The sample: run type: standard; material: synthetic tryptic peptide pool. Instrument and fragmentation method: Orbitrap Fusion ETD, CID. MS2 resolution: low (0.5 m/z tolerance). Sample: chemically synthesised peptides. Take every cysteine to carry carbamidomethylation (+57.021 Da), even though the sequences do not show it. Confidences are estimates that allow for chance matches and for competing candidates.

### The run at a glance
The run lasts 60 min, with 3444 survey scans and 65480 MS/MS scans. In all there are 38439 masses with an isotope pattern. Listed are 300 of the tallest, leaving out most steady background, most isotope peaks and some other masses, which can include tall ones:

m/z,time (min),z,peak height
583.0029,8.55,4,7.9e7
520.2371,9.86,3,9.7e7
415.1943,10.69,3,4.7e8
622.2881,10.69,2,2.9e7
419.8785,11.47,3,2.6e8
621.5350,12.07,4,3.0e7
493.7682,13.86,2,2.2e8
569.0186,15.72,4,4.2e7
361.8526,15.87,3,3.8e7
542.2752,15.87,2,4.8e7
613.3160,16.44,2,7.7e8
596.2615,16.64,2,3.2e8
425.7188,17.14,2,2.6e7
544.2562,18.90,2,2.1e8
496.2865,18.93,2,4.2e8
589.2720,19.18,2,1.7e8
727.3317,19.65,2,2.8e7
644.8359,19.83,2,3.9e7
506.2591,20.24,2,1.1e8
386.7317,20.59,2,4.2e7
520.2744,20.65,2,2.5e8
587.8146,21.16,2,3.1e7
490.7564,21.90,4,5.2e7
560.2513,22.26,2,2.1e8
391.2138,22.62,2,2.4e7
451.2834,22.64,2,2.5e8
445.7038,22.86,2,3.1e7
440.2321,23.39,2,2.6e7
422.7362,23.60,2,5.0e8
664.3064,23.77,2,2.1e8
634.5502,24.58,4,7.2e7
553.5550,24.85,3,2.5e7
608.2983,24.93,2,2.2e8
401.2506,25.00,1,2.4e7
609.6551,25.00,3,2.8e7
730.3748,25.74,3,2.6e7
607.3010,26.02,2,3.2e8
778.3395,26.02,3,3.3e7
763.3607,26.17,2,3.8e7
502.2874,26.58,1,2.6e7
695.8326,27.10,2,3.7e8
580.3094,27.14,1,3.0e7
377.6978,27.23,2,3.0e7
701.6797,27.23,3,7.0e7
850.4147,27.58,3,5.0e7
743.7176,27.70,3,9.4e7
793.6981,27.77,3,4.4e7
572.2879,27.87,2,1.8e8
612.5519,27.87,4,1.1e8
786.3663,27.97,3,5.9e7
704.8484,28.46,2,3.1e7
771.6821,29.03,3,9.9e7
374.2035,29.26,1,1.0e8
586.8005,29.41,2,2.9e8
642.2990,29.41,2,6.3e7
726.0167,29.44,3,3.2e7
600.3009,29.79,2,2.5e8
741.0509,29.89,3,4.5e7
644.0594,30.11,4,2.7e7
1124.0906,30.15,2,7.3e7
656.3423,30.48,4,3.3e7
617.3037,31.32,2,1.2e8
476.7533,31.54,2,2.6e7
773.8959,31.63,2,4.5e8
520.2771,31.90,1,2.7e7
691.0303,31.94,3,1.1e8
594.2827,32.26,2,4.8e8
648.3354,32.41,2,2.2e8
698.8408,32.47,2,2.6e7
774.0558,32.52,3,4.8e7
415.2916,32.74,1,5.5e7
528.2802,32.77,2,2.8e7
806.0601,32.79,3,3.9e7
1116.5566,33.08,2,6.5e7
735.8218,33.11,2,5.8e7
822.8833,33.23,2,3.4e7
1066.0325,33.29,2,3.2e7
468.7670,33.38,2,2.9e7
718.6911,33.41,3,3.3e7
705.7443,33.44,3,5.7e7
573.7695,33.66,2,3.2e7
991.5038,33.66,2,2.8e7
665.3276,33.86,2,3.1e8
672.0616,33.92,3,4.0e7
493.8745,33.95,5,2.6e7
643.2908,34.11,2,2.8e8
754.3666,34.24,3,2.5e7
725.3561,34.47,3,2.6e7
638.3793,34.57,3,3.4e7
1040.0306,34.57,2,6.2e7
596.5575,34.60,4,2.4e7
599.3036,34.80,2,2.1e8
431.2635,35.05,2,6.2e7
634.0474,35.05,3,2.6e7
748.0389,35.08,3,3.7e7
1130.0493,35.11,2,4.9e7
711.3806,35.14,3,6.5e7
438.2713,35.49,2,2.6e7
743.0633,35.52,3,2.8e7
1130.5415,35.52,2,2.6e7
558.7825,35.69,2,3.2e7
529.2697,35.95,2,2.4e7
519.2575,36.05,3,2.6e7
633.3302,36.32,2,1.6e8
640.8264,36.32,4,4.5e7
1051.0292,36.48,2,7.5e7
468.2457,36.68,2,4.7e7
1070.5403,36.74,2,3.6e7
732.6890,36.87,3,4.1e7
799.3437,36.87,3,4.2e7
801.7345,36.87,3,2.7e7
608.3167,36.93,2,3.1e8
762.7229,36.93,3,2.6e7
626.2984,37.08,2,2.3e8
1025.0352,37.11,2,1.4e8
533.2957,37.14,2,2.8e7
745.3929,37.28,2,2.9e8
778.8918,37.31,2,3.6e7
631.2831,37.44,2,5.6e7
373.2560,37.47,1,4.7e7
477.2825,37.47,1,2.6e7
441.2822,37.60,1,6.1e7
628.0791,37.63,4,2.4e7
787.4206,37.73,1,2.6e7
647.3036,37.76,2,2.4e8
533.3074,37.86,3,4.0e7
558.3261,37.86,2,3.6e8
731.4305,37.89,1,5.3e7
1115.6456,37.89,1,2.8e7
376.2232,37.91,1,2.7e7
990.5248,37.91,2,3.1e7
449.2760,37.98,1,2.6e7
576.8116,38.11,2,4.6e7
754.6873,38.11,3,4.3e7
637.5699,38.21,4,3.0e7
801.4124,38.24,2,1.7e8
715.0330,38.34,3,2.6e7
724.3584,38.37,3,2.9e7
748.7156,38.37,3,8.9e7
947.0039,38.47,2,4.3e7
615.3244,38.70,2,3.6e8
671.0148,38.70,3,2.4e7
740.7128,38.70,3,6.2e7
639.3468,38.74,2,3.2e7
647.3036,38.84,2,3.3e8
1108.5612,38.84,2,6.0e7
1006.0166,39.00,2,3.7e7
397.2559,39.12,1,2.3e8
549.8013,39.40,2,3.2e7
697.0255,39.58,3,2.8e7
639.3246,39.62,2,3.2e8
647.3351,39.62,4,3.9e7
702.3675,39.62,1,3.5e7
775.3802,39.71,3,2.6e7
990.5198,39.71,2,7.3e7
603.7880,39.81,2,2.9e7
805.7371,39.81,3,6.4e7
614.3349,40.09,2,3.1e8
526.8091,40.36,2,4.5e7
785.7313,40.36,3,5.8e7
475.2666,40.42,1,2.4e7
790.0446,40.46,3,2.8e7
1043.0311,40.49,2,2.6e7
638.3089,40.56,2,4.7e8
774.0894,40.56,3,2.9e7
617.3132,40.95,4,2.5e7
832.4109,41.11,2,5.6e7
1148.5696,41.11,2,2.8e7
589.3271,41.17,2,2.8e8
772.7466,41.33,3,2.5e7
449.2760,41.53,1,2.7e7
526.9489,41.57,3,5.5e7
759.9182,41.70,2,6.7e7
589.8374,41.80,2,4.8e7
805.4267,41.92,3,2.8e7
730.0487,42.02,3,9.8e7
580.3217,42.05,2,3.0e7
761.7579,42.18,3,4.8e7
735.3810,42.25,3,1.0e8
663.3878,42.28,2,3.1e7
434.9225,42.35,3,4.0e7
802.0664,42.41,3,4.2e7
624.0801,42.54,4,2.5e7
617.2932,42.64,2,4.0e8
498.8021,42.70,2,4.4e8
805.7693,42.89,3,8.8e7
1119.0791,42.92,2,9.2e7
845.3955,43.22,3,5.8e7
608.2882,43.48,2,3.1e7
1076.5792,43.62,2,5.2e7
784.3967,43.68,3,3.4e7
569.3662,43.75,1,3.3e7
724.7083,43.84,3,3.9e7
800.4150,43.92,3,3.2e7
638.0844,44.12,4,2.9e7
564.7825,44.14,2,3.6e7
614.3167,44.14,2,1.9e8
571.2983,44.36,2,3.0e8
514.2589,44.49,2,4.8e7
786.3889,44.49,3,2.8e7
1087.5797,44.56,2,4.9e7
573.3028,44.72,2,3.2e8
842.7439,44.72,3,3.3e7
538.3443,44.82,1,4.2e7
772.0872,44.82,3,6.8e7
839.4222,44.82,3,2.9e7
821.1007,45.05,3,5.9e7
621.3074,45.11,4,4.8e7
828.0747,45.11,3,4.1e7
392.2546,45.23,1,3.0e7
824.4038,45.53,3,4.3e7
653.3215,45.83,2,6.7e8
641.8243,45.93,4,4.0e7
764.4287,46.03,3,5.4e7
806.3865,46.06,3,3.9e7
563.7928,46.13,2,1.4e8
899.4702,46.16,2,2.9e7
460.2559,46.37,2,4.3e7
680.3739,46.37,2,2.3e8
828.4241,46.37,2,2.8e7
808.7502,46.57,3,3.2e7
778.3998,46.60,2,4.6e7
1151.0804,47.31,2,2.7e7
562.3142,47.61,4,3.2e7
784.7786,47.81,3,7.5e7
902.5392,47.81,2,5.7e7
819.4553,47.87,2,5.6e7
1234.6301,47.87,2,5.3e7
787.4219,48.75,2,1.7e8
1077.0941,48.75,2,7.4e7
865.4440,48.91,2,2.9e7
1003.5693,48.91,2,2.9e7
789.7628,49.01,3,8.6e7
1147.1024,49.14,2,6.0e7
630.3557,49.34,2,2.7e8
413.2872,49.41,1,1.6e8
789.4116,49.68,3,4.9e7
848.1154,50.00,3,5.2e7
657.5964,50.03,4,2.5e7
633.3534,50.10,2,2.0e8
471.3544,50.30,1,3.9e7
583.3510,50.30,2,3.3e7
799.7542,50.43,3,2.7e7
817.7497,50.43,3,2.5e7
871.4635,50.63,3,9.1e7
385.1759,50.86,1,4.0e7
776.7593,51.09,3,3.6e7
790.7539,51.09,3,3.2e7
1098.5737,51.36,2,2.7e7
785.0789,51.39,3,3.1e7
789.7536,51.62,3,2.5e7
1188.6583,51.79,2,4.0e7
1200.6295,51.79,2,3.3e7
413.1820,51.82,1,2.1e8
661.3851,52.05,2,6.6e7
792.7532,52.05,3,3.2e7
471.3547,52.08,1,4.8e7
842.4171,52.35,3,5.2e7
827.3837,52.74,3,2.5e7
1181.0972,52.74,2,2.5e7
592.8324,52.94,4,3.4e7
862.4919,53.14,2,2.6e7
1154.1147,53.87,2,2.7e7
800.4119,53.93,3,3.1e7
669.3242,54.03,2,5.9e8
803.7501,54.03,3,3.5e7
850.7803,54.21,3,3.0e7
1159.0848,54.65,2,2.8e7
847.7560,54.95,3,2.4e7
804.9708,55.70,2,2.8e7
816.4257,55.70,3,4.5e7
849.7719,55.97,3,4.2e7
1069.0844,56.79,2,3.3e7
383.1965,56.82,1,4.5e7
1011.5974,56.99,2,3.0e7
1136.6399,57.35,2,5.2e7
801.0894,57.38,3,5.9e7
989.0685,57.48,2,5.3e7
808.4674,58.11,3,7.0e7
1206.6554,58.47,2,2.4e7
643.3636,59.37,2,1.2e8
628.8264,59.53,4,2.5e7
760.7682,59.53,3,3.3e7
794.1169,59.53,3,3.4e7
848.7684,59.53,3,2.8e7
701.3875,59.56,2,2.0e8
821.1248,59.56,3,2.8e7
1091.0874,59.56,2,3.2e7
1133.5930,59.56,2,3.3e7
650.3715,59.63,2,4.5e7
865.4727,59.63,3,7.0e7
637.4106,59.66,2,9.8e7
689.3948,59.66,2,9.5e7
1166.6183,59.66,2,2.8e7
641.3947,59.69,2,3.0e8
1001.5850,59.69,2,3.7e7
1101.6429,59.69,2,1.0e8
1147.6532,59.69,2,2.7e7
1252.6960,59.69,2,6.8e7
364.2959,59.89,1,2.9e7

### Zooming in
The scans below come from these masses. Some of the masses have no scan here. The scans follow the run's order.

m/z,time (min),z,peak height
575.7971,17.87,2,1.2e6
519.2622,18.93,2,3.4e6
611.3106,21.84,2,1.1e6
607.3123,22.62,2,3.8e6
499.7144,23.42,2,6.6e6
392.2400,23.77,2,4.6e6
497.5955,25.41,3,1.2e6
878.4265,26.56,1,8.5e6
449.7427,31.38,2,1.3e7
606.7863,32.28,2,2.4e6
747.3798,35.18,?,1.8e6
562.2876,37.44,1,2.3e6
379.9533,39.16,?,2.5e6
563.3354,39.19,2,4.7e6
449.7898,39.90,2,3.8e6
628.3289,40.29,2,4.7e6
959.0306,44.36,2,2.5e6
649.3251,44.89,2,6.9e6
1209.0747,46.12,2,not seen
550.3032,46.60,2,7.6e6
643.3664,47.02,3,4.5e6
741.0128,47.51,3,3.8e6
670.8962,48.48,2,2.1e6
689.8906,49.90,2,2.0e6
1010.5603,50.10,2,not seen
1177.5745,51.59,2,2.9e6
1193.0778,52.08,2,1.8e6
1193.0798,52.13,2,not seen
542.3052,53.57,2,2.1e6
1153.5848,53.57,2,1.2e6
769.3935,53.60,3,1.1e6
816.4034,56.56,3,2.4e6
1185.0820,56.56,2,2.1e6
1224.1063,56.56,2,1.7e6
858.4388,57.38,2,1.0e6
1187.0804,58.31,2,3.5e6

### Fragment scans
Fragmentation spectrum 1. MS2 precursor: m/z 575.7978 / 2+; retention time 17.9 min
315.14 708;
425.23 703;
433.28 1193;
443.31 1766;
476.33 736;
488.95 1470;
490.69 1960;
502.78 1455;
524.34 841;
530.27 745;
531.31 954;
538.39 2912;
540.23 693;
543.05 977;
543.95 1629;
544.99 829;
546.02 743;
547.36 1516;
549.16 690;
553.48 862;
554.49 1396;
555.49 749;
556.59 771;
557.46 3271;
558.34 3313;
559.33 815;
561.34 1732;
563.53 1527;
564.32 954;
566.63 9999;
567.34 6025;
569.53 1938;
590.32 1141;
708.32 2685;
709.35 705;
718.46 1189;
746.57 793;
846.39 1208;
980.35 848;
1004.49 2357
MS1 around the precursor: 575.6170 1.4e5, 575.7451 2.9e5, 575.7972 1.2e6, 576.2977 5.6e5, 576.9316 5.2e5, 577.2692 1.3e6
Best hit: KNTVFQQGTQ
Conf.: 99%
Alternatives: none in contention
Annotation:
425.23 b4-H2O
433.28 y4
443.31 b4
561.34 y5
566.63 p-H2O²⁺
590.32 b5
708.32 y6
709.35 y6 M+1
718.46 b6
846.39 b7
1004.49 b9

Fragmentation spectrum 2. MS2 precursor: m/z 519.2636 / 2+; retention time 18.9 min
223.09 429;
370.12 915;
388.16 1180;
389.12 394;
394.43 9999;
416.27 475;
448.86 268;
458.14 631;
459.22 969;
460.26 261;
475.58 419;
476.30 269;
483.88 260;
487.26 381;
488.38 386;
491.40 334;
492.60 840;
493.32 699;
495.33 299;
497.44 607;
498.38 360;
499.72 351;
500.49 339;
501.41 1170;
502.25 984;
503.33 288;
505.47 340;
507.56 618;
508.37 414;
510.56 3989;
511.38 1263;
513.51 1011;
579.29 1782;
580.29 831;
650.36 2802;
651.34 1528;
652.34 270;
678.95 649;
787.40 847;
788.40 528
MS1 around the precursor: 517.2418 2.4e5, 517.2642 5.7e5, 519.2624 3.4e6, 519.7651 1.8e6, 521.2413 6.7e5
Best hit: SYHAYQLR
Conf.: 99%
Alternatives: none in contention
Annotation:
223.09 a2
370.12 b3-H2O
388.16 b3
389.12 b3 M+1
394.43 y6²⁺
416.27 y3
459.22 b4
460.26 b4 M+1
510.56 p-H2O²⁺
579.29 y4
580.29 y4 M+1
650.36 y5
651.34 y5 M+1
787.40 y6
788.40 y6 M+1

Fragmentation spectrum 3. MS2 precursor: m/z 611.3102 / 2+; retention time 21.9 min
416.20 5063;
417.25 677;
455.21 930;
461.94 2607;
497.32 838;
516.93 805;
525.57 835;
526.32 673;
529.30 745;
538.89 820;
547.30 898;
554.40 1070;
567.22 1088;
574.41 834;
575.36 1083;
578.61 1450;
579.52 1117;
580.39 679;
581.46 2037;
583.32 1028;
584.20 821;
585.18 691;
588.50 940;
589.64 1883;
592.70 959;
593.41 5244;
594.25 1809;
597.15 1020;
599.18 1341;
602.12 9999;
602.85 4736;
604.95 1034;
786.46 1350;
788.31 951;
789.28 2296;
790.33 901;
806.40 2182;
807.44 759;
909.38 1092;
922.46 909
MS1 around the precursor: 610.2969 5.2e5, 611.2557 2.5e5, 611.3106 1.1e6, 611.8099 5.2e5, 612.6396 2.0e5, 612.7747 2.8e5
Best hit: GNTYEQIPATK
Conf.: 85%
Alternatives: none in contention
Annotation:
416.20 y4
417.25 y4 M+1
529.30 y5
547.30 b5-H2O
602.12 p-H2O²⁺
786.46 y7
788.31 b7-H2O
789.28 b7-NH3
790.33 b7-NH3 M+1
806.40 b7
807.44 b7 M+1

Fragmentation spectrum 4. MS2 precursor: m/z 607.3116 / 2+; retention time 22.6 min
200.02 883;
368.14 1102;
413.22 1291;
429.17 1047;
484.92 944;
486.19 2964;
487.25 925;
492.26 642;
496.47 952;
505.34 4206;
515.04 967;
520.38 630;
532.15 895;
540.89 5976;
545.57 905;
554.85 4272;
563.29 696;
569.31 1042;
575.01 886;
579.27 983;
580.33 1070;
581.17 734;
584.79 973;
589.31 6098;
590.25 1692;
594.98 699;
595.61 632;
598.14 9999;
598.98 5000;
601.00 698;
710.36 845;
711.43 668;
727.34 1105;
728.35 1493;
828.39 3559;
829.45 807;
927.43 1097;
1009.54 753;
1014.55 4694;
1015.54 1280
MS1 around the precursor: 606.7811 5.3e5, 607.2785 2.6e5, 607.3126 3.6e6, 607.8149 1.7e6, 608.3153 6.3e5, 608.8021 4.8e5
Best hit: AQSVTQLGSHVS
Conf.: 99%
Alternatives: none in contention
Annotation:
200.02 b2
368.14 b4-H2O
429.17 y4
486.19 y5
487.25 b5
505.34 b10²⁺
554.85 b11²⁺
598.14 p-H2O²⁺
710.36 b7-H2O or y7-NH3
727.34 y7
728.35 b7
828.39 y8
829.45 y8 M+1
927.43 y9
1009.54 b10
1014.55 y10
1015.54 y10 M+1

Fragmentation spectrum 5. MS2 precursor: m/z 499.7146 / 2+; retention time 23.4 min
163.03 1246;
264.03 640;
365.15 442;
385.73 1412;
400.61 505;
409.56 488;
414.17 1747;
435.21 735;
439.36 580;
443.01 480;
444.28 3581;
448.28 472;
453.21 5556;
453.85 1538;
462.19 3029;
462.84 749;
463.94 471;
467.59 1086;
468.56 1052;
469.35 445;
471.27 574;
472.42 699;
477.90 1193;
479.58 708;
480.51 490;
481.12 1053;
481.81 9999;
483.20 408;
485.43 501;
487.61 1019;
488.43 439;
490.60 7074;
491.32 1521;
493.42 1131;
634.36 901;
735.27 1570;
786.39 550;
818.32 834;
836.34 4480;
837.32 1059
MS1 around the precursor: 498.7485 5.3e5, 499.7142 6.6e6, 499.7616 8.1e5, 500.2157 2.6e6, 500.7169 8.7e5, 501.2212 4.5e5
Best hit: FHSDFTTSG
Conf.: 99%
Alternatives: none in contention
Annotation:
163.03 y2
264.03 y3
365.15 y4
462.19 b8²⁺
490.60 p-H2O²⁺
634.36 b5
735.27 b6
818.32 b7-H2O
836.34 b7
837.32 b7 M+1

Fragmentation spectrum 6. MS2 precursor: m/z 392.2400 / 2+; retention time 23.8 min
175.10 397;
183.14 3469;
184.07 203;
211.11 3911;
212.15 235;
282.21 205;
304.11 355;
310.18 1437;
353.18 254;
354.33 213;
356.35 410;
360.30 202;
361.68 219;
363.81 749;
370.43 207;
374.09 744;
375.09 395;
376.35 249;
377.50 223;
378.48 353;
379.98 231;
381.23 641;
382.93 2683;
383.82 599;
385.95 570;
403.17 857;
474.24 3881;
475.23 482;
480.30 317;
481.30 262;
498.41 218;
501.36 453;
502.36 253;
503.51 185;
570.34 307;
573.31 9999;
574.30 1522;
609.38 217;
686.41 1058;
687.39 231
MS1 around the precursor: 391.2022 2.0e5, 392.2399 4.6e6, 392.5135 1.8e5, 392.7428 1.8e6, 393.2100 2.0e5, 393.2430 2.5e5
Best hit: PLVAVER
Conf.: 99%
Alternatives: none in contention
Annotation:
175.10 y1
183.14 a2
211.11 b2
282.21 a3
304.11 y2
310.18 b3
353.18 a4
381.23 b4
382.93 p-H2O²⁺
403.17 y3
474.24 y4
475.23 y4 M+1
480.30 b5
573.31 y5
574.30 y5 M+1
609.38 b6
686.41 y6
687.39 y6 M+1

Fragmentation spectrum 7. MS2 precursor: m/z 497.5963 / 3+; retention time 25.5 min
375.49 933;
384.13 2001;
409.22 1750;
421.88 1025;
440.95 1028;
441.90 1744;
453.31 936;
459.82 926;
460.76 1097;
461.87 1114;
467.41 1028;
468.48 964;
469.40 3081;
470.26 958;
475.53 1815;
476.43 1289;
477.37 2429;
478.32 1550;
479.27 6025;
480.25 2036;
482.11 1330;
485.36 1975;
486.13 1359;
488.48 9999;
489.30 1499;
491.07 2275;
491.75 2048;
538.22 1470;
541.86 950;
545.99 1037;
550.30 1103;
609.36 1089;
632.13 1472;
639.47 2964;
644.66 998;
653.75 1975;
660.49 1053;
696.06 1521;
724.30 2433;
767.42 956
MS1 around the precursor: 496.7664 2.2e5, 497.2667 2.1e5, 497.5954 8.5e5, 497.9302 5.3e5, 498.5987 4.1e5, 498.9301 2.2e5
Best hit: AILRGNAADAESFR
Conf.: 99%
Alternatives: none in contention
Annotation:
384.13 b8²⁺
409.22 y3
441.90 b9²⁺
477.37 b10²⁺
491.75 p-H2O³⁺
538.22 y4
541.86 b11²⁺
609.36 y5
653.75 y12²⁺
724.30 y6
767.42 b8

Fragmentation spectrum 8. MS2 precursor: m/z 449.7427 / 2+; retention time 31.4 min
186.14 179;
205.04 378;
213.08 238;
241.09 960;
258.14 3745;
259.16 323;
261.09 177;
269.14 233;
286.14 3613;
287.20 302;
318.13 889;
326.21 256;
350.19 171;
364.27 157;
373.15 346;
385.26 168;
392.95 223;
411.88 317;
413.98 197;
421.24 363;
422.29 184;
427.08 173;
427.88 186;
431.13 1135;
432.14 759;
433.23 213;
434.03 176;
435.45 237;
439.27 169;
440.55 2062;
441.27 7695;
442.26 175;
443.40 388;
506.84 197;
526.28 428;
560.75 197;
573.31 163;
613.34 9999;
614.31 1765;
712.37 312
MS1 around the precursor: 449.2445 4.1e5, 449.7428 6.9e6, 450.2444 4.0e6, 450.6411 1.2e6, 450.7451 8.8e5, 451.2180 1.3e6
Best hit: WVSSLAVH
Conf.: 99%
Alternatives: none in contention
Annotation:
258.14 a2
269.14 b2-NH3
286.14 b2
326.21 y3
373.15 b3
421.24 y4-H2O
440.55 p-H2O²⁺
526.28 y5
573.31 b5
613.34 y6
614.31 y6 M+1
712.37 y7

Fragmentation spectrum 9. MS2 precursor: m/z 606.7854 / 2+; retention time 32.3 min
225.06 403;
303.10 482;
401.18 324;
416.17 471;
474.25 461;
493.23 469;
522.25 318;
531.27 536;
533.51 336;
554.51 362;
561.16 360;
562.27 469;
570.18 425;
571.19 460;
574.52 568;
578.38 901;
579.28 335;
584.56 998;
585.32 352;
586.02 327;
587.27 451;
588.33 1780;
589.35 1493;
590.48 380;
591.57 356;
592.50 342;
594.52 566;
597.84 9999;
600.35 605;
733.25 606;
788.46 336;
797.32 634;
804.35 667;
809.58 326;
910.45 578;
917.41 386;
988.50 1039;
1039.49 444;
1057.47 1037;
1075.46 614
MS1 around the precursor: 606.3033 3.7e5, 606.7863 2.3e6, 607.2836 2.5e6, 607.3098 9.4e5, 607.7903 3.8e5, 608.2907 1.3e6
Best hit: HSALSDADIFH
Conf.: 99%
Alternatives: none in contention
Annotation:
225.06 b2
303.10 y2
416.17 y3
531.27 y4
597.84 p-H2O²⁺
797.32 b8
804.35 y7
910.45 b9
917.41 y8
988.50 y9
1039.49 b10-H2O
1057.47 b10
1075.46 y10

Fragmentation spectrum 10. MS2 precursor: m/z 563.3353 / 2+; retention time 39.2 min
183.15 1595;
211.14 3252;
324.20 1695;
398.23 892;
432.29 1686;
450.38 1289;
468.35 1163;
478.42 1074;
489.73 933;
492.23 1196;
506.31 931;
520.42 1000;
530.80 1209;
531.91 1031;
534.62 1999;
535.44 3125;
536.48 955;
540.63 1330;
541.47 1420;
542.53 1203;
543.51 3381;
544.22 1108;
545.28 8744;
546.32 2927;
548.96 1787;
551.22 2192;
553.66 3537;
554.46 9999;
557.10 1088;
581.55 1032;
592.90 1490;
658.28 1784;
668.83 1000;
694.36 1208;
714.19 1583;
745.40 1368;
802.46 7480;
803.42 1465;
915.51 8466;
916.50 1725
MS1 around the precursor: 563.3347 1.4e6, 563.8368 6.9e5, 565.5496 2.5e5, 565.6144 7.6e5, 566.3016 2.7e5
Best hit: PLIGSLIQER
Conf.: 50%
Alternatives: PLIGSLLQER (50%)
The I/L forms fit the peaks equally well.
Annotation for the first candidate:
183.15 a2
211.14 b2
324.20 b3
432.29 y3
468.35 b5
545.28 y4
546.32 y4 M+1
554.46 p-H2O²⁺
658.28 y5
694.36 b7
745.40 y6
802.46 y7
803.42 y7 M+1
915.51 y8
916.50 y8 M+1

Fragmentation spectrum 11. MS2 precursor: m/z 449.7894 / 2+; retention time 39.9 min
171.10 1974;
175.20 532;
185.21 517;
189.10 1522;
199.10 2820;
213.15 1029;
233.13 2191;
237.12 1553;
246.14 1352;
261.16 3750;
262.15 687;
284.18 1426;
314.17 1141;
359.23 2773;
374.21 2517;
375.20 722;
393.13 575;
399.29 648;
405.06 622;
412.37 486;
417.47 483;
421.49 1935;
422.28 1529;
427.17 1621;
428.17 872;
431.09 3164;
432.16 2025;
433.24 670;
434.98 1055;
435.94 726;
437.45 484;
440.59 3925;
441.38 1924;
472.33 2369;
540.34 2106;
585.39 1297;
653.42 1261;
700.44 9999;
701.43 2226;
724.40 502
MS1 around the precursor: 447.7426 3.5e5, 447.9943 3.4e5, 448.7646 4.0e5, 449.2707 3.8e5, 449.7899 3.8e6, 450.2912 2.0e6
Best hit: VVDLLLAR
Conf.: 99%
Alternatives: none in contention
Annotation:
171.10 a2
175.20 y1
199.10 b2
246.14 y2
314.17 b3
359.23 y3
399.29 a4
427.17 b4
440.59 p-H2O²⁺
472.33 y4
540.34 b5
585.39 y5
653.42 b6
700.44 y6
701.43 y6 M+1
724.40 b7

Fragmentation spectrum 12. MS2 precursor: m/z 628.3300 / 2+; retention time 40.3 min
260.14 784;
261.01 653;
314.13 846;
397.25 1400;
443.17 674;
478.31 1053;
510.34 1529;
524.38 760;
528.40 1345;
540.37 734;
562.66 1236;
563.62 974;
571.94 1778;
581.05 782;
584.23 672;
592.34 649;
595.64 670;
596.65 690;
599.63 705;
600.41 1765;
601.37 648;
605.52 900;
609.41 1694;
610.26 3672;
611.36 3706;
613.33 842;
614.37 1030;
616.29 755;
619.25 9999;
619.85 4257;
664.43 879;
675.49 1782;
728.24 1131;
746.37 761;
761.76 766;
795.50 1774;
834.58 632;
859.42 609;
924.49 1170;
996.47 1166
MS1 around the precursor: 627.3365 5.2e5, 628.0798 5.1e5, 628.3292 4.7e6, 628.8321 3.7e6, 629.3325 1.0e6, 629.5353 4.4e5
Best hit: EAMEWVIHKL
Conf.: 99%
Alternatives: none in contention
Annotation:
260.14 y2
314.13 b3-H2O
397.25 y3
443.17 b4-H2O
510.34 y4
528.40 y8²⁺
592.34 y5-NH3
609.41 y5
619.25 p-H2O²⁺
728.24 b6-H2O
746.37 b6
795.50 y6
859.42 b7
924.49 y7
996.47 b8

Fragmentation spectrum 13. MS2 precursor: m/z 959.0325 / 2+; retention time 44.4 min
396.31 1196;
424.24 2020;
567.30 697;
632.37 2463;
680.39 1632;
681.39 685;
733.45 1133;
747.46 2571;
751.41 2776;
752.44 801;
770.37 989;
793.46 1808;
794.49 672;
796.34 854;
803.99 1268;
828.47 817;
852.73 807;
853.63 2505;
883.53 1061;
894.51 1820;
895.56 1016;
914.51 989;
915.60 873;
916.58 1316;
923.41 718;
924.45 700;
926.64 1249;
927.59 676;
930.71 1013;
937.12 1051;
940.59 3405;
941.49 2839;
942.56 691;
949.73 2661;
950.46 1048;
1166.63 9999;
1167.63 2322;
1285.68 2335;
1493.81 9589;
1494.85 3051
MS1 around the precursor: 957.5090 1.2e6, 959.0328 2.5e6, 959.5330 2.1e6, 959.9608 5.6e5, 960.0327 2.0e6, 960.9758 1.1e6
Best hit: APAALPTEPGPSPVPAFLGK
Conf.: 90%
Alternatives: none in contention
Annotation:
396.31 a5
424.24 b5
632.37 y6
733.45 b8-H2O
747.46 y15²⁺
751.41 b8
752.44 b8 M+1
803.99 y16²⁺
828.47 y8
914.51 y19-H2O²⁺
923.41 y19²⁺
1166.63 y12
1167.63 y12 M+1
1285.68 b14
1493.81 y15
1494.85 y15 M+1

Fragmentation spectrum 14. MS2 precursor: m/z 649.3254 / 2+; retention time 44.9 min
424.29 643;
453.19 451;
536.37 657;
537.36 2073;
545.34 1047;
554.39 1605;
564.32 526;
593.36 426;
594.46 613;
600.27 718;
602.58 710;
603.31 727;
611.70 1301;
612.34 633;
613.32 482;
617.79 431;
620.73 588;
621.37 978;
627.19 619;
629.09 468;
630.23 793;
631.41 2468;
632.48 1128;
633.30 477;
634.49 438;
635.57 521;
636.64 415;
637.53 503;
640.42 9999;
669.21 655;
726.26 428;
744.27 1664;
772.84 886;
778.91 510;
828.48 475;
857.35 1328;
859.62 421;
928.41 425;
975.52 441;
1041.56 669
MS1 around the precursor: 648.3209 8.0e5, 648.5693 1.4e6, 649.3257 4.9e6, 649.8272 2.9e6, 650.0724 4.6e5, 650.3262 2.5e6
Best hit: QKLALGSFFDDG
Conf.: 99%
Alternatives: none in contention
Annotation:
424.29 b4-NH3
453.19 y4
536.37 b5-H2O
537.36 b5-NH3
545.34 b10-H2O²⁺
554.39 b5
593.36 b6-H2O
594.46 b6-NH3
600.27 y5
640.42 p-H2O²⁺
669.21 y6-H2O
726.26 y7-H2O
744.27 y7
828.48 b8-NH3
857.35 y8
928.41 y9
975.52 b9-NH3
1041.56 y10

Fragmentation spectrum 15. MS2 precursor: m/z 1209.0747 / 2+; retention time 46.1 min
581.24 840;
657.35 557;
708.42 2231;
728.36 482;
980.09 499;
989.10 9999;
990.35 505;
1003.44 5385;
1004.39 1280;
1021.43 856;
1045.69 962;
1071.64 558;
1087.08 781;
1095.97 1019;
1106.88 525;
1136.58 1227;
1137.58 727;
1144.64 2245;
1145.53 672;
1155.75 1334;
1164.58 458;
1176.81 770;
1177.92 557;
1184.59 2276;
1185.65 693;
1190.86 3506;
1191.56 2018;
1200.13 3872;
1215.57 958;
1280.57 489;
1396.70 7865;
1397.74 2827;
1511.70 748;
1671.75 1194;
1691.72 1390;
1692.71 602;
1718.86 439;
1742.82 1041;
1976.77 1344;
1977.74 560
Best hit: EPTIPHACDPDLTFDAITTFR
Conf.: 99%
Alternatives: none in contention
Annotation:
657.35 b6-H2O
708.42 y6
728.36 b7-H2O
980.09 y17-H2O²⁺
989.10 y17²⁺
1003.44 b9-H2O
1004.39 b9-H2O M+1
1021.43 b9
1045.69 y18²⁺
1071.64 y9
1087.08 y19-H2O²⁺
1095.97 y19²⁺
1144.64 y20²⁺
1184.59 y10
1185.65 y10 M+1
1200.13 p-H2O²⁺
1215.57 b11-H2O
1396.70 y12
1397.74 y12 M+1
1511.70 y13
1671.75 y14
1691.72 b15-H2O
1692.71 b15-H2O M+1
1742.82 y15
1976.77 y17 or b18-H2O

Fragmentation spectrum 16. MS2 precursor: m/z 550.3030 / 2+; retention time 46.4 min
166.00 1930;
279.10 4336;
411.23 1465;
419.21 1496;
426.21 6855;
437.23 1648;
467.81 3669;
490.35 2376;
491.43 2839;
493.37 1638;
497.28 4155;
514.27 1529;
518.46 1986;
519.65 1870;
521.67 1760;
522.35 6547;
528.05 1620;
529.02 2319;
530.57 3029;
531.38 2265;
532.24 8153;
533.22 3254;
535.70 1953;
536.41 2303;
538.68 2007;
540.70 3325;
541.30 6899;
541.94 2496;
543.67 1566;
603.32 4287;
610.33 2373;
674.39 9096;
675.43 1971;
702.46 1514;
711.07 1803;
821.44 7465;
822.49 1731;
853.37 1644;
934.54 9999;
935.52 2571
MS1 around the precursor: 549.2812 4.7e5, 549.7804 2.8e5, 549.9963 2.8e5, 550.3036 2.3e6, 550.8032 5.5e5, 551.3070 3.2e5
Best hit: GHVPVLAFIM[+15.9949]
Conf.: 99%
Alternatives: none in contention
Annotation:
166.00 y1
279.10 y2
411.23 b8²⁺
426.21 y3
467.81 b9²⁺
490.35 b5
497.28 y4
541.30 p-H2O²⁺
603.32 b6
610.33 y5
674.39 b7
675.43 b7 M+1
821.44 b8
822.49 b8 M+1
934.54 b9
935.52 b9 M+1

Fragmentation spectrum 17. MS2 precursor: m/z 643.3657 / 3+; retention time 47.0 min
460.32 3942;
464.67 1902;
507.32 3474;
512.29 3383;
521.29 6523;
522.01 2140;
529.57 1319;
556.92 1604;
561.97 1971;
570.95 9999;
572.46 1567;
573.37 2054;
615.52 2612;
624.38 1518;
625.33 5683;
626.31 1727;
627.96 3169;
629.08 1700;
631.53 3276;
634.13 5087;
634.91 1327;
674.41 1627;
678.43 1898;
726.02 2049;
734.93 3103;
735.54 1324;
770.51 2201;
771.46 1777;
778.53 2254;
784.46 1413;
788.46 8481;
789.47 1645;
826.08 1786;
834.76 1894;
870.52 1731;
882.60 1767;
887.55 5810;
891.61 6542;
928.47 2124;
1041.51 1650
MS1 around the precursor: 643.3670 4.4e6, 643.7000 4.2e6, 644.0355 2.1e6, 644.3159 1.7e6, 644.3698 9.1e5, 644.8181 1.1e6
Best hit: PRNSSELSGLVNTISILK
Conf.: 99%
Alternatives: none in contention
Annotation:
460.32 y4
464.67 b9²⁺
512.29 b10-H2O²⁺
521.29 b10²⁺
529.57 y10²⁺
561.97 b11-H2O²⁺
570.95 b11²⁺
573.37 y5
627.96 b12²⁺
674.41 y6
678.43 b13²⁺
726.02 b14-H2O²⁺
734.93 b14²⁺
770.51 y7-H2O
778.53 b15²⁺
784.46 b7
788.46 y7
789.47 y7 M+1
826.08 b16-H2O²⁺
870.52 y8-NH3
882.60 b17-H2O²⁺
887.55 y8
891.61 b17²⁺
928.47 b9
1041.51 b10

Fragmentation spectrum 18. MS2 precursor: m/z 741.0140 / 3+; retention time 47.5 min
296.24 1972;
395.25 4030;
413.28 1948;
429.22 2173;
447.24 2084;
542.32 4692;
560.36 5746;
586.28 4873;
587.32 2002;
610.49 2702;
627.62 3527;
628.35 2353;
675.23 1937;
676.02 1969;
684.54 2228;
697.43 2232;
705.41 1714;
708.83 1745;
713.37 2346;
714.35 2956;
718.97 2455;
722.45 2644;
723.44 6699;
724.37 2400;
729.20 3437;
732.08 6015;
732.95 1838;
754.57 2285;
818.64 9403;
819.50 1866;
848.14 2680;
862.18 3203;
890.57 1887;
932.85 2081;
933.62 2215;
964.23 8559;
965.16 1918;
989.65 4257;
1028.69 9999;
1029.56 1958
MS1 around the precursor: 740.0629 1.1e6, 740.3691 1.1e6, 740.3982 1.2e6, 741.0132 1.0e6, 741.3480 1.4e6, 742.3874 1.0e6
Best hit: DLAHLAAEVEGKCLQSGFEM[+15.9949]
Conf.: 90%
Alternatives: none in contention
Annotation:
586.28 y5
587.32 y5 M+1
714.35 y6
754.57 b14²⁺
818.64 b15²⁺
862.18 b16²⁺
890.57 b17²⁺
964.23 b18²⁺
1028.69 b19²⁺

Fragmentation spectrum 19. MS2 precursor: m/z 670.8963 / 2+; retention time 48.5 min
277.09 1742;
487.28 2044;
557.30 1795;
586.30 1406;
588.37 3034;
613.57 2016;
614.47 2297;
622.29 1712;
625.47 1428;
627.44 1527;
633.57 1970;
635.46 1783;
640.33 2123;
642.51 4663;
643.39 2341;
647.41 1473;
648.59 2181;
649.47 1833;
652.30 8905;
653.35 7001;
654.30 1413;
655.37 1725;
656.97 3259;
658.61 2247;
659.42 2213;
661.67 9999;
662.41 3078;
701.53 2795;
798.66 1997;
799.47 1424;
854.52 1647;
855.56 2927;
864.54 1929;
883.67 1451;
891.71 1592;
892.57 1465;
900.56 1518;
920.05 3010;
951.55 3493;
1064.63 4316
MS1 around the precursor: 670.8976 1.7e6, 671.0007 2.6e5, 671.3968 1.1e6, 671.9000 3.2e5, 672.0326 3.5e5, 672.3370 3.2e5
Best hit: LYLSYLTVLQK
Conf.: 99%
Alternatives: none in contention
Annotation:
277.09 b2
487.28 y4
588.37 y5
614.47 y10²⁺
622.29 b5-H2O
640.33 b5
661.67 p-H2O²⁺
701.53 y6
854.52 b7
864.54 y7
951.55 y8
1064.63 y9

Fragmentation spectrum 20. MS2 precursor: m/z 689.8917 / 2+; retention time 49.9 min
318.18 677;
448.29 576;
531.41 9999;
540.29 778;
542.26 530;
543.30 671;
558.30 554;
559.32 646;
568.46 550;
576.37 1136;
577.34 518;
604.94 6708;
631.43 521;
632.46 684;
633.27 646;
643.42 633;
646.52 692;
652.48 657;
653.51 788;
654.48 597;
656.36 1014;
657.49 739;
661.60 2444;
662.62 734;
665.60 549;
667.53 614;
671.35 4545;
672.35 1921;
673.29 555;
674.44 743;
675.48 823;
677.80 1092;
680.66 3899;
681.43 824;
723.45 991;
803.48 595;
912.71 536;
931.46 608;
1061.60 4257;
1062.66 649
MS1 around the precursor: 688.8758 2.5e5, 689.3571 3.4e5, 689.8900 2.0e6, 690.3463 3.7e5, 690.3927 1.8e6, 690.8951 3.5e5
Best hit: GIFPQLFQSTIK
Conf.: 99%
Alternatives: none in contention
Annotation:
318.18 b3
448.29 y4
531.41 y9²⁺
543.30 b5
558.30 y5-H2O
559.32 y5-NH3
576.37 y5
577.34 y5 M+1
604.94 y10²⁺
656.36 b6
661.60 y11²⁺
680.66 p-H2O²⁺
723.45 y6
803.48 b7
931.46 b8
1061.60 y9
1062.66 y9 M+1

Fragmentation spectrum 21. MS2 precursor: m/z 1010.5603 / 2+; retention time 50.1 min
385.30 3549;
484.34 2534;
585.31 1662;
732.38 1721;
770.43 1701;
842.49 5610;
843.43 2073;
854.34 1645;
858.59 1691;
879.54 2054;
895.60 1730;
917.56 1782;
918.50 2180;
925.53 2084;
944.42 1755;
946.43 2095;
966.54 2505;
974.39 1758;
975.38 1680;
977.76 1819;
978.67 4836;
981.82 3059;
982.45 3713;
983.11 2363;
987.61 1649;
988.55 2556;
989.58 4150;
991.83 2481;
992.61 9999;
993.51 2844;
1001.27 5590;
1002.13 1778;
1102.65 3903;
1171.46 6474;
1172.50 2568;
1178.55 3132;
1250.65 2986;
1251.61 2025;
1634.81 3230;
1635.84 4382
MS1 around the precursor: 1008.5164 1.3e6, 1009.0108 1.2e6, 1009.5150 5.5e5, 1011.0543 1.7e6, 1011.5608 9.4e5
Best hit: YLVEGEQVLM[+15.9949]PITSIALK
Conf.: 60%
Alternatives: none in contention
Annotation:
842.49 y8
843.43 y8 M+1
918.50 b8
989.58 y9
1001.27 p-H2O²⁺
1102.65 y10
1178.55 b10

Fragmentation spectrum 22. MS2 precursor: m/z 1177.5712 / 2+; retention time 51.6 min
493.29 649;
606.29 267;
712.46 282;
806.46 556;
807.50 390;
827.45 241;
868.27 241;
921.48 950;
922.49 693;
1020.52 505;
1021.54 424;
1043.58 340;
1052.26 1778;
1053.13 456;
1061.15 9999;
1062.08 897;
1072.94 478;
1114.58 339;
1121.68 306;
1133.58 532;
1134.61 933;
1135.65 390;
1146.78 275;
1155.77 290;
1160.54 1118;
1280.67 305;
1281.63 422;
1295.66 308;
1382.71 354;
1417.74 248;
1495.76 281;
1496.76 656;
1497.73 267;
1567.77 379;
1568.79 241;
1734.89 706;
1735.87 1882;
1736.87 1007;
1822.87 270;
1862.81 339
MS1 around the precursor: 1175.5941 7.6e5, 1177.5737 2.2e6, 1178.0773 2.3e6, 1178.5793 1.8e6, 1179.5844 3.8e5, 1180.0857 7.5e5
Best hit: SFPNSSPAANTFLVDSLISACR
Conf.: 90%
Alternatives: none in contention
Annotation:
493.29 y4
606.29 y5
806.46 y7
921.48 y8
922.49 y8 M+1
1020.52 y9
1133.58 y10
1280.67 y11
1495.76 y13
1734.89 y16

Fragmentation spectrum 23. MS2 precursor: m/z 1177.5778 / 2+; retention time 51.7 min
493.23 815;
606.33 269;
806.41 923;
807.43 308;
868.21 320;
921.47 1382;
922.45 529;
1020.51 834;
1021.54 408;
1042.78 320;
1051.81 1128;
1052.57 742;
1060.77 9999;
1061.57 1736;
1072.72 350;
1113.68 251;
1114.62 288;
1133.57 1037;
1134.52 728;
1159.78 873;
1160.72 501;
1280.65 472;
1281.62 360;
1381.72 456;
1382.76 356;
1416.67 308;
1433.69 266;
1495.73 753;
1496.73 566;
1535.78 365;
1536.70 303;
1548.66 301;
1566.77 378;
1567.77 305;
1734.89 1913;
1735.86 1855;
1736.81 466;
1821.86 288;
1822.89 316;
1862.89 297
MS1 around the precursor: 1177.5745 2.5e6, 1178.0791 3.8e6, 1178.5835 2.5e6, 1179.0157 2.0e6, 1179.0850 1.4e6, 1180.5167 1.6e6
Same precursor as scan 22 and at about the same time. Recurring here: scan 22's y5, y7, y8, y9, y10, y11, y13 and y16.
Best hit: SFPNSSPAANTFLVDSLISACR
Conf.: 99%
Alternatives: none in contention
Annotation:
493.23 y4
606.33 y5
806.41 y7
807.43 y7 M+1
868.21 y16²⁺
921.47 y8
922.45 y8 M+1
1020.51 y9
1021.54 y9 M+1
1051.81 y20-H2O²⁺
1060.77 y20²⁺
1133.57 y10
1134.52 y10 M+1
1280.65 y11
1281.62 y11 M+1
1381.72 y12
1382.76 y12 M+1
1416.67 b14-NH3
1433.69 b14
1495.73 y13
1496.73 y13 M+1
1548.66 b15
1566.77 y14
1567.77 y14 M+1
1734.89 y16
1735.86 y16 M+1
1821.86 y17
1822.89 y17 M+1

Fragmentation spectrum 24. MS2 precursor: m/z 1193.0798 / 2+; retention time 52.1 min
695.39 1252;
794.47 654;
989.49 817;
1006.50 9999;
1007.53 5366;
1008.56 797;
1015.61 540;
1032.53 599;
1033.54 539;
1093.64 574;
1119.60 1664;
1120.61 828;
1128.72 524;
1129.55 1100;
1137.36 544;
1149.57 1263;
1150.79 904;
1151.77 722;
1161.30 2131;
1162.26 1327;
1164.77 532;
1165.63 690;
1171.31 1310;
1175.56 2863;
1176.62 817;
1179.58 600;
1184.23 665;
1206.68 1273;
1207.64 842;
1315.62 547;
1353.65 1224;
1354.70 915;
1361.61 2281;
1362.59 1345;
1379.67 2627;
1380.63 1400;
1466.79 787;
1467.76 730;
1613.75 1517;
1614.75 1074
Best hit: SLQQDTVM[+15.9949]LM[+15.9949]SLPDVCQLFK
Conf.: 90%
Alternatives: none in contention
Annotation:
695.39 y5
794.47 y6
989.49 y8-NH3
1006.50 y8
1007.53 y8 M+1
1015.61 b9-NH3
1032.53 b9
1119.60 y9
1120.61 y9 M+1
1149.57 y19²⁺
1179.58 b10
1184.23 p-H2O²⁺
1206.68 y10
1207.64 y10 M+1
1353.65 y11
1354.70 y11 M+1
1361.61 b12-H2O
1379.67 b12
1380.63 b12 M+1
1466.79 y12
1467.76 y12 M+1
1613.75 y13
1614.75 y13 M+1

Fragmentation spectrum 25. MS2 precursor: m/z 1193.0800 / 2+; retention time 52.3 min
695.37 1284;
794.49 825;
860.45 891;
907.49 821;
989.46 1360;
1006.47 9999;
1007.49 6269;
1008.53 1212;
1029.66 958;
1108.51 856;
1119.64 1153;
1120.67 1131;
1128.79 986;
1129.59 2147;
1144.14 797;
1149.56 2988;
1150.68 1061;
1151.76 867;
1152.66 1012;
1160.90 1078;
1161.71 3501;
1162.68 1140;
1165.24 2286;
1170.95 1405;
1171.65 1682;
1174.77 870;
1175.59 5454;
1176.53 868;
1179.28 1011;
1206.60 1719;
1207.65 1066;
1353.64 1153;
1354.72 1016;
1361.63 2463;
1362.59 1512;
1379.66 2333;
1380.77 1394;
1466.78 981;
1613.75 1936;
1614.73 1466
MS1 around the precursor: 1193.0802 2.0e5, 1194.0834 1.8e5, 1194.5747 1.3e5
Same precursor as scan 24 and at about the same time. Shared peaks include scan 24's y6, y8, y9, y10, y11, y12, y13 and y19²⁺.
Best hit: SLQQDTVM[+15.9949]LM[+15.9949]SLPDVCQLFK
Conf.: 99%
Alternatives: none in contention
Annotation:
695.37 y5
794.49 y6
907.49 y15²⁺
989.46 y8-NH3
1006.47 y8
1007.49 y8 M+1
1119.64 y9
1149.56 y19²⁺
1206.60 y10
1207.65 y10 M+1
1353.64 y11
1354.72 y11 M+1
1361.63 b12-H2O
1379.66 b12
1380.77 b12 M+1
1466.78 y12
1613.75 y13
1614.73 y13 M+1

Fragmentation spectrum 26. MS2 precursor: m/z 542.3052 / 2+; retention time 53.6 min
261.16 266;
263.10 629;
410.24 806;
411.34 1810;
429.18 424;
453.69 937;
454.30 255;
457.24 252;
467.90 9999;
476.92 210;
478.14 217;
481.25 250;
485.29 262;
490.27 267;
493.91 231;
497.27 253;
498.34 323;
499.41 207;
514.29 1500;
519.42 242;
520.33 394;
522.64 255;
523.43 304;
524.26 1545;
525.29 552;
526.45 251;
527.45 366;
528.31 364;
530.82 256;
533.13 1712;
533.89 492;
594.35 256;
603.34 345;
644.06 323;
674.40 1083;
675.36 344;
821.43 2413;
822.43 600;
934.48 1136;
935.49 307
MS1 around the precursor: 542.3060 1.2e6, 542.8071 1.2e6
Compared with scan 16, the neutral mass is about 16.00 Da lighter. The peaks in common include that scan's b5, b6, b7, b8, b8²⁺, b9 and b9²⁺. Moved by the same mass: that scan's y2 to 263.10, y3 to 410.24, y4 to 481.25, y5 to 594.35.
Best hit: GHVPVLAFIM
Conf.: 99%
Alternatives: none in contention
Annotation:
263.10 y2
410.24 y3
411.34 b8²⁺
467.90 b9²⁺
481.25 y4
490.27 b5
514.29 y9²⁺
533.13 p-H2O²⁺
594.35 y5
603.34 b6
674.40 b7
821.43 b8
822.43 b8 M+1
934.48 b9
935.49 b9 M+1

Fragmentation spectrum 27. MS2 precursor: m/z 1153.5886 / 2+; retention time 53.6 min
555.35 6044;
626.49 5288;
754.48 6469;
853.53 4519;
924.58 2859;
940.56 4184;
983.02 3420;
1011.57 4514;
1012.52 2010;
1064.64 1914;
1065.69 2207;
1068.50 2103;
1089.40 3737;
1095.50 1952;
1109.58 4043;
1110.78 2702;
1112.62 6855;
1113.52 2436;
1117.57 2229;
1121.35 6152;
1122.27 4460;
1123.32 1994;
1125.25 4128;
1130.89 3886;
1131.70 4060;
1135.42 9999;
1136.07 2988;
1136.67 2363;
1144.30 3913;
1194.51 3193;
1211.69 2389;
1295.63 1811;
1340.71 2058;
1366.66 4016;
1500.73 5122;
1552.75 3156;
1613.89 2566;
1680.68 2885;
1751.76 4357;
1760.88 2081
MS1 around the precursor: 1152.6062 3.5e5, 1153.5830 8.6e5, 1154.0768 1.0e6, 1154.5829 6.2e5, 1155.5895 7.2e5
Best hit: PTM[+15.9949]EAFLCEVTSAVQAPLAVR
Conf.: 90%
Alternatives: none in contention
Annotation:
555.35 y5
626.49 y6
754.48 y7
853.53 y8
924.58 y9
1011.57 y10
1012.52 y10 M+1
1095.50 b9
1112.62 y11
1113.52 y11 M+1
1144.30 p-H2O²⁺
1194.51 b10
1211.69 y12
1295.63 b11
1340.71 y13
1500.73 y14
1552.75 b14
1613.89 y15
1680.68 b15
1751.76 b16
1760.88 y16

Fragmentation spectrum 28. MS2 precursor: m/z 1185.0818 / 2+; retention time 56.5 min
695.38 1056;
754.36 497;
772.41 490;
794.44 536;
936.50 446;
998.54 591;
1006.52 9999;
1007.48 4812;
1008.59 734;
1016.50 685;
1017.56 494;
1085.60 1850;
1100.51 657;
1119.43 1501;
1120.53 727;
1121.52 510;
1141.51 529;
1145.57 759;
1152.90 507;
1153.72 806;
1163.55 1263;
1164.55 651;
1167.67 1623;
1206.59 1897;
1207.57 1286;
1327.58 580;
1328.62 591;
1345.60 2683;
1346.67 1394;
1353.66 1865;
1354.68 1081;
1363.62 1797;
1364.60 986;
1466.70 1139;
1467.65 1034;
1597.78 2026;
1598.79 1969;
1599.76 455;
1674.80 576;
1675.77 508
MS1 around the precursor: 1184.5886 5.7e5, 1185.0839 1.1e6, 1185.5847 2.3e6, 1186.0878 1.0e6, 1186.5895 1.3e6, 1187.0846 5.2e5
Against scan 24, the neutral mass is about 16.00 Da lighter. Shared peaks include scan 24's y5, y6, y8, y9, y10, y11 and y12. Shifted by that mass, divided by the ion's charge: scan 24's b9 to 1016.50, b10 to 1163.55, b12 to 1363.62, y13 to 1597.78, y19²⁺ to 1141.51.
Best hit: SLQQDTVMLM[+15.9949]SLPDVCQLFK
Conf.: 90%
Alternatives: none in contention
Annotation:
695.38 y5
754.36 b7-H2O
772.41 b7
794.44 y6
998.54 b9-H2O
1006.52 y8
1007.48 y8 M+1
1016.50 b9
1017.56 b9 M+1
1119.43 y9
1120.53 y9 M+1
1141.51 y19²⁺
1145.57 b10-H2O
1163.55 b10
1164.55 b10 M+1
1206.59 y10
1207.57 y10 M+1
1345.60 b12-H2O
1353.66 y11
1354.68 y11 M+1
1363.62 b12
1364.60 b12 M+1
1466.70 y12
1467.65 y12 M+1
1597.78 y13
1598.79 y13 M+1
1674.80 b15
1675.77 b15 M+1

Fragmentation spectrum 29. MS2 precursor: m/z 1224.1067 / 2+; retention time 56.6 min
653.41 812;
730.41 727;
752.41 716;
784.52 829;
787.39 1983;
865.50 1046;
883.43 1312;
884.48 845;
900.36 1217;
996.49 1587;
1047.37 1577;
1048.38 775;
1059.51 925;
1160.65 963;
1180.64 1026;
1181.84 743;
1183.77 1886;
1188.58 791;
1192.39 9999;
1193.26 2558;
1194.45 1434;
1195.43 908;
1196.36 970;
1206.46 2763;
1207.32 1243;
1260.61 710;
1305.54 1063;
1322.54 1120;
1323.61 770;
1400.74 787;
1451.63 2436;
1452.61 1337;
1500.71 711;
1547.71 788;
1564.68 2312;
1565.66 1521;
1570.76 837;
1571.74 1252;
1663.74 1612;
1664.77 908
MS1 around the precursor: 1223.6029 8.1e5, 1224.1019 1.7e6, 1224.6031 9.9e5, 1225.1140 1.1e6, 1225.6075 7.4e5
Best hit: DEIISLLVLEQFM[+15.9949]IGGHCNDK
Conf.: 90%
Alternatives: none in contention
Annotation:
653.41 b6-H2O
730.41 y6
784.52 b7
787.39 y7
865.50 b8-H2O
883.43 b8
884.48 b8 M+1
900.36 y8
996.49 b9
1047.37 y9
1048.38 y9 M+1
1194.45 y10
1195.43 y10 M+1
1305.54 y11-NH3
1322.54 y11
1323.61 y11 M+1
1400.74 b12
1451.63 y12
1452.61 y12 M+1
1564.68 y13
1565.66 y13 M+1
1663.74 y14
1664.77 y14 M+1

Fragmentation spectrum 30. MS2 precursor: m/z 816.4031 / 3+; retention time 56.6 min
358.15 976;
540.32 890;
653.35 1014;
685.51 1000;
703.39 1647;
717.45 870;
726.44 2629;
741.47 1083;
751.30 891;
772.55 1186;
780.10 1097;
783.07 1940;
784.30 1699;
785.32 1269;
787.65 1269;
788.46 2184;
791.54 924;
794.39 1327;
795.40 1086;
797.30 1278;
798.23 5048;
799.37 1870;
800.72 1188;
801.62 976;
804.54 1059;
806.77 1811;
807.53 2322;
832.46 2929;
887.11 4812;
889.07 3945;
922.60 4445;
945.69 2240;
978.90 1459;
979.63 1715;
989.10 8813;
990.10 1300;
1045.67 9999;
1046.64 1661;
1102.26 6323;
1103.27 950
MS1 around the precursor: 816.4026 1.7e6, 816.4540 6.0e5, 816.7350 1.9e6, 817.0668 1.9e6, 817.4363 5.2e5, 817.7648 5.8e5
Best hit: DEIISLLVLEQFM[+15.9949]IGGHCNDK
Conf.: 90%
Alternatives: none in contention
Annotation:
358.15 b3
540.32 b5-H2O
726.44 y12²⁺
783.07 y13²⁺
832.46 y14²⁺
889.07 y15²⁺
945.69 y16²⁺
989.10 y17²⁺
1045.67 y18²⁺
1102.26 y19²⁺

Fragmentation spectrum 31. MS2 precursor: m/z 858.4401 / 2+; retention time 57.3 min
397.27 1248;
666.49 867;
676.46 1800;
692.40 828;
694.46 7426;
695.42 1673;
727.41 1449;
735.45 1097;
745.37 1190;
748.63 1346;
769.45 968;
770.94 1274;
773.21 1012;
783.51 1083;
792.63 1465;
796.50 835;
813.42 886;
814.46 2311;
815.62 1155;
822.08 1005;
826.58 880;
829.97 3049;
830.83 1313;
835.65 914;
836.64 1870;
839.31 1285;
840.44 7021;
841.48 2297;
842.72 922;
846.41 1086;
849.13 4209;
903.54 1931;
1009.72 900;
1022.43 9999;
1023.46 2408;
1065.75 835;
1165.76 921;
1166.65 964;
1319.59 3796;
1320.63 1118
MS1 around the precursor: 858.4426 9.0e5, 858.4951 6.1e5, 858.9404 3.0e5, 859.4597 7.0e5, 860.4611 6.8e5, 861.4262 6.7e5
Best hit: LGILPSIPQCNFDEL
Conf.: 60%
Alternatives: none in contention
Annotation:
397.27 b4
666.49 a7
676.46 b7-H2O
694.46 b7
695.42 b7 M+1
849.13 p-H2O²⁺
1022.43 y8
1023.46 y8 M+1
1319.59 y11
1320.63 y11 M+1

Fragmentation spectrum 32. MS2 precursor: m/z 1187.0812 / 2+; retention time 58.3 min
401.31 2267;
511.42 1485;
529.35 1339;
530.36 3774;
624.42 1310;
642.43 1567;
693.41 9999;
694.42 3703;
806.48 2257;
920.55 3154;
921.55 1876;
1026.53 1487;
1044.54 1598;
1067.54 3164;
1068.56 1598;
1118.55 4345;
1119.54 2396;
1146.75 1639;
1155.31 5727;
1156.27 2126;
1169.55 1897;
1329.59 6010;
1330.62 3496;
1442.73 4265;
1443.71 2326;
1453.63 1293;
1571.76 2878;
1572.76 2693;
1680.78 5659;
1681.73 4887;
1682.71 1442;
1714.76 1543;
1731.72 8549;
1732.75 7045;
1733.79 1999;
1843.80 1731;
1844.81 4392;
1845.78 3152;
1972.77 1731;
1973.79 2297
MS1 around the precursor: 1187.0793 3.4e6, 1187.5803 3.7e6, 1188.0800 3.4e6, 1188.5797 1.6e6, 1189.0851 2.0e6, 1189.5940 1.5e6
Best hit: SGSLALICELM[+15.9949]DM[+15.9949]NIYELIR
Conf.: 99%
Alternatives: none in contention
Annotation:
401.31 y3
511.42 b6-H2O
529.35 b6
530.36 y4
624.42 b7-H2O
642.43 b7
693.41 y5
694.42 y5 M+1
806.48 y6
920.55 y7
921.55 y7 M+1
1026.53 b10-H2O
1044.54 b10
1067.54 y8
1068.56 y8 M+1
1329.59 y10
1330.62 y10 M+1
1442.73 y11
1443.71 y11 M+1
1453.63 b13
1571.76 y12
1572.76 y12 M+1
1680.78 b15
1681.73 b15 M+1
1714.76 y13-NH3
1731.72 y13
1732.75 y13 M+1
1843.80 b16
1844.81 y14
1845.78 y14 M+1
1972.77 b17
1973.79 b17 M+1

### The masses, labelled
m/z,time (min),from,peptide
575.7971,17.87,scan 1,KNTVFQQGTQ
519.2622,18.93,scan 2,SYHAYQLR
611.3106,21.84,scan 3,GNTYEQIPATK
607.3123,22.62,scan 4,AQSVTQLGSHVS
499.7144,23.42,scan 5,FHSDFTTSG
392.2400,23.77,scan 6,PLVAVER
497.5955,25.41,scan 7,AILRGNAADAESFR
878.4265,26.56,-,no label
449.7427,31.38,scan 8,WVSSLAVH
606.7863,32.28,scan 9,HSALSDADIFH
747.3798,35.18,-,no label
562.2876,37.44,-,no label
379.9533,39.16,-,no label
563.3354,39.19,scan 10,PLIGSLIQER (I or L uncertain)
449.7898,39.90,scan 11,VVDLLLAR
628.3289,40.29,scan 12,EAMEWVIHKL
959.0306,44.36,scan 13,APAALPTEPGPSPVPAFLGK
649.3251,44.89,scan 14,QKLALGSFFDDG
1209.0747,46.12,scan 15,EPTIPHACDPDLTFDAITTFR
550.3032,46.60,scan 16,GHVPVLAFIM[+15.9949]
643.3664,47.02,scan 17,PRNSSELSGLVNTISILK
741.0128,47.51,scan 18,DLAHLAAEVEGKCLQSGFEM[+15.9949]
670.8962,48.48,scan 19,LYLSYLTVLQK
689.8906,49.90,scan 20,GIFPQLFQSTIK
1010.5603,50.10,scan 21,YLVEGEQVLM[+15.9949]PITSIALK (uncertain)
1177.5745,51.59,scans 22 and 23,SFPNSSPAANTFLVDSLISACR
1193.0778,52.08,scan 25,SLQQDTVM[+15.9949]LM[+15.9949]SLPDVCQLFK
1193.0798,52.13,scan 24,SLQQDTVM[+15.9949]LM[+15.9949]SLPDVCQLFK
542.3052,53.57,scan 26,GHVPVLAFIM
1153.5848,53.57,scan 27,PTM[+15.9949]EAFLCEVTSAVQAPLAVR
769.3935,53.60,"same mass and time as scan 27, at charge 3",PTM[+15.9949]EAFLCEVTSAVQAPLAVR
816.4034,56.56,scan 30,DEIISLLVLEQFM[+15.9949]IGGHCNDK
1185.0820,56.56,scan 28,SLQQDTVMLM[+15.9949]SLPDVCQLFK
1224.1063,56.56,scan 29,DEIISLLVLEQFM[+15.9949]IGGHCNDK
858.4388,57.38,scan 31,LGILPSIPQCNFDEL (uncertain)
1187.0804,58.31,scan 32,SGSLALICELM[+15.9949]DM[+15.9949]NIYELIR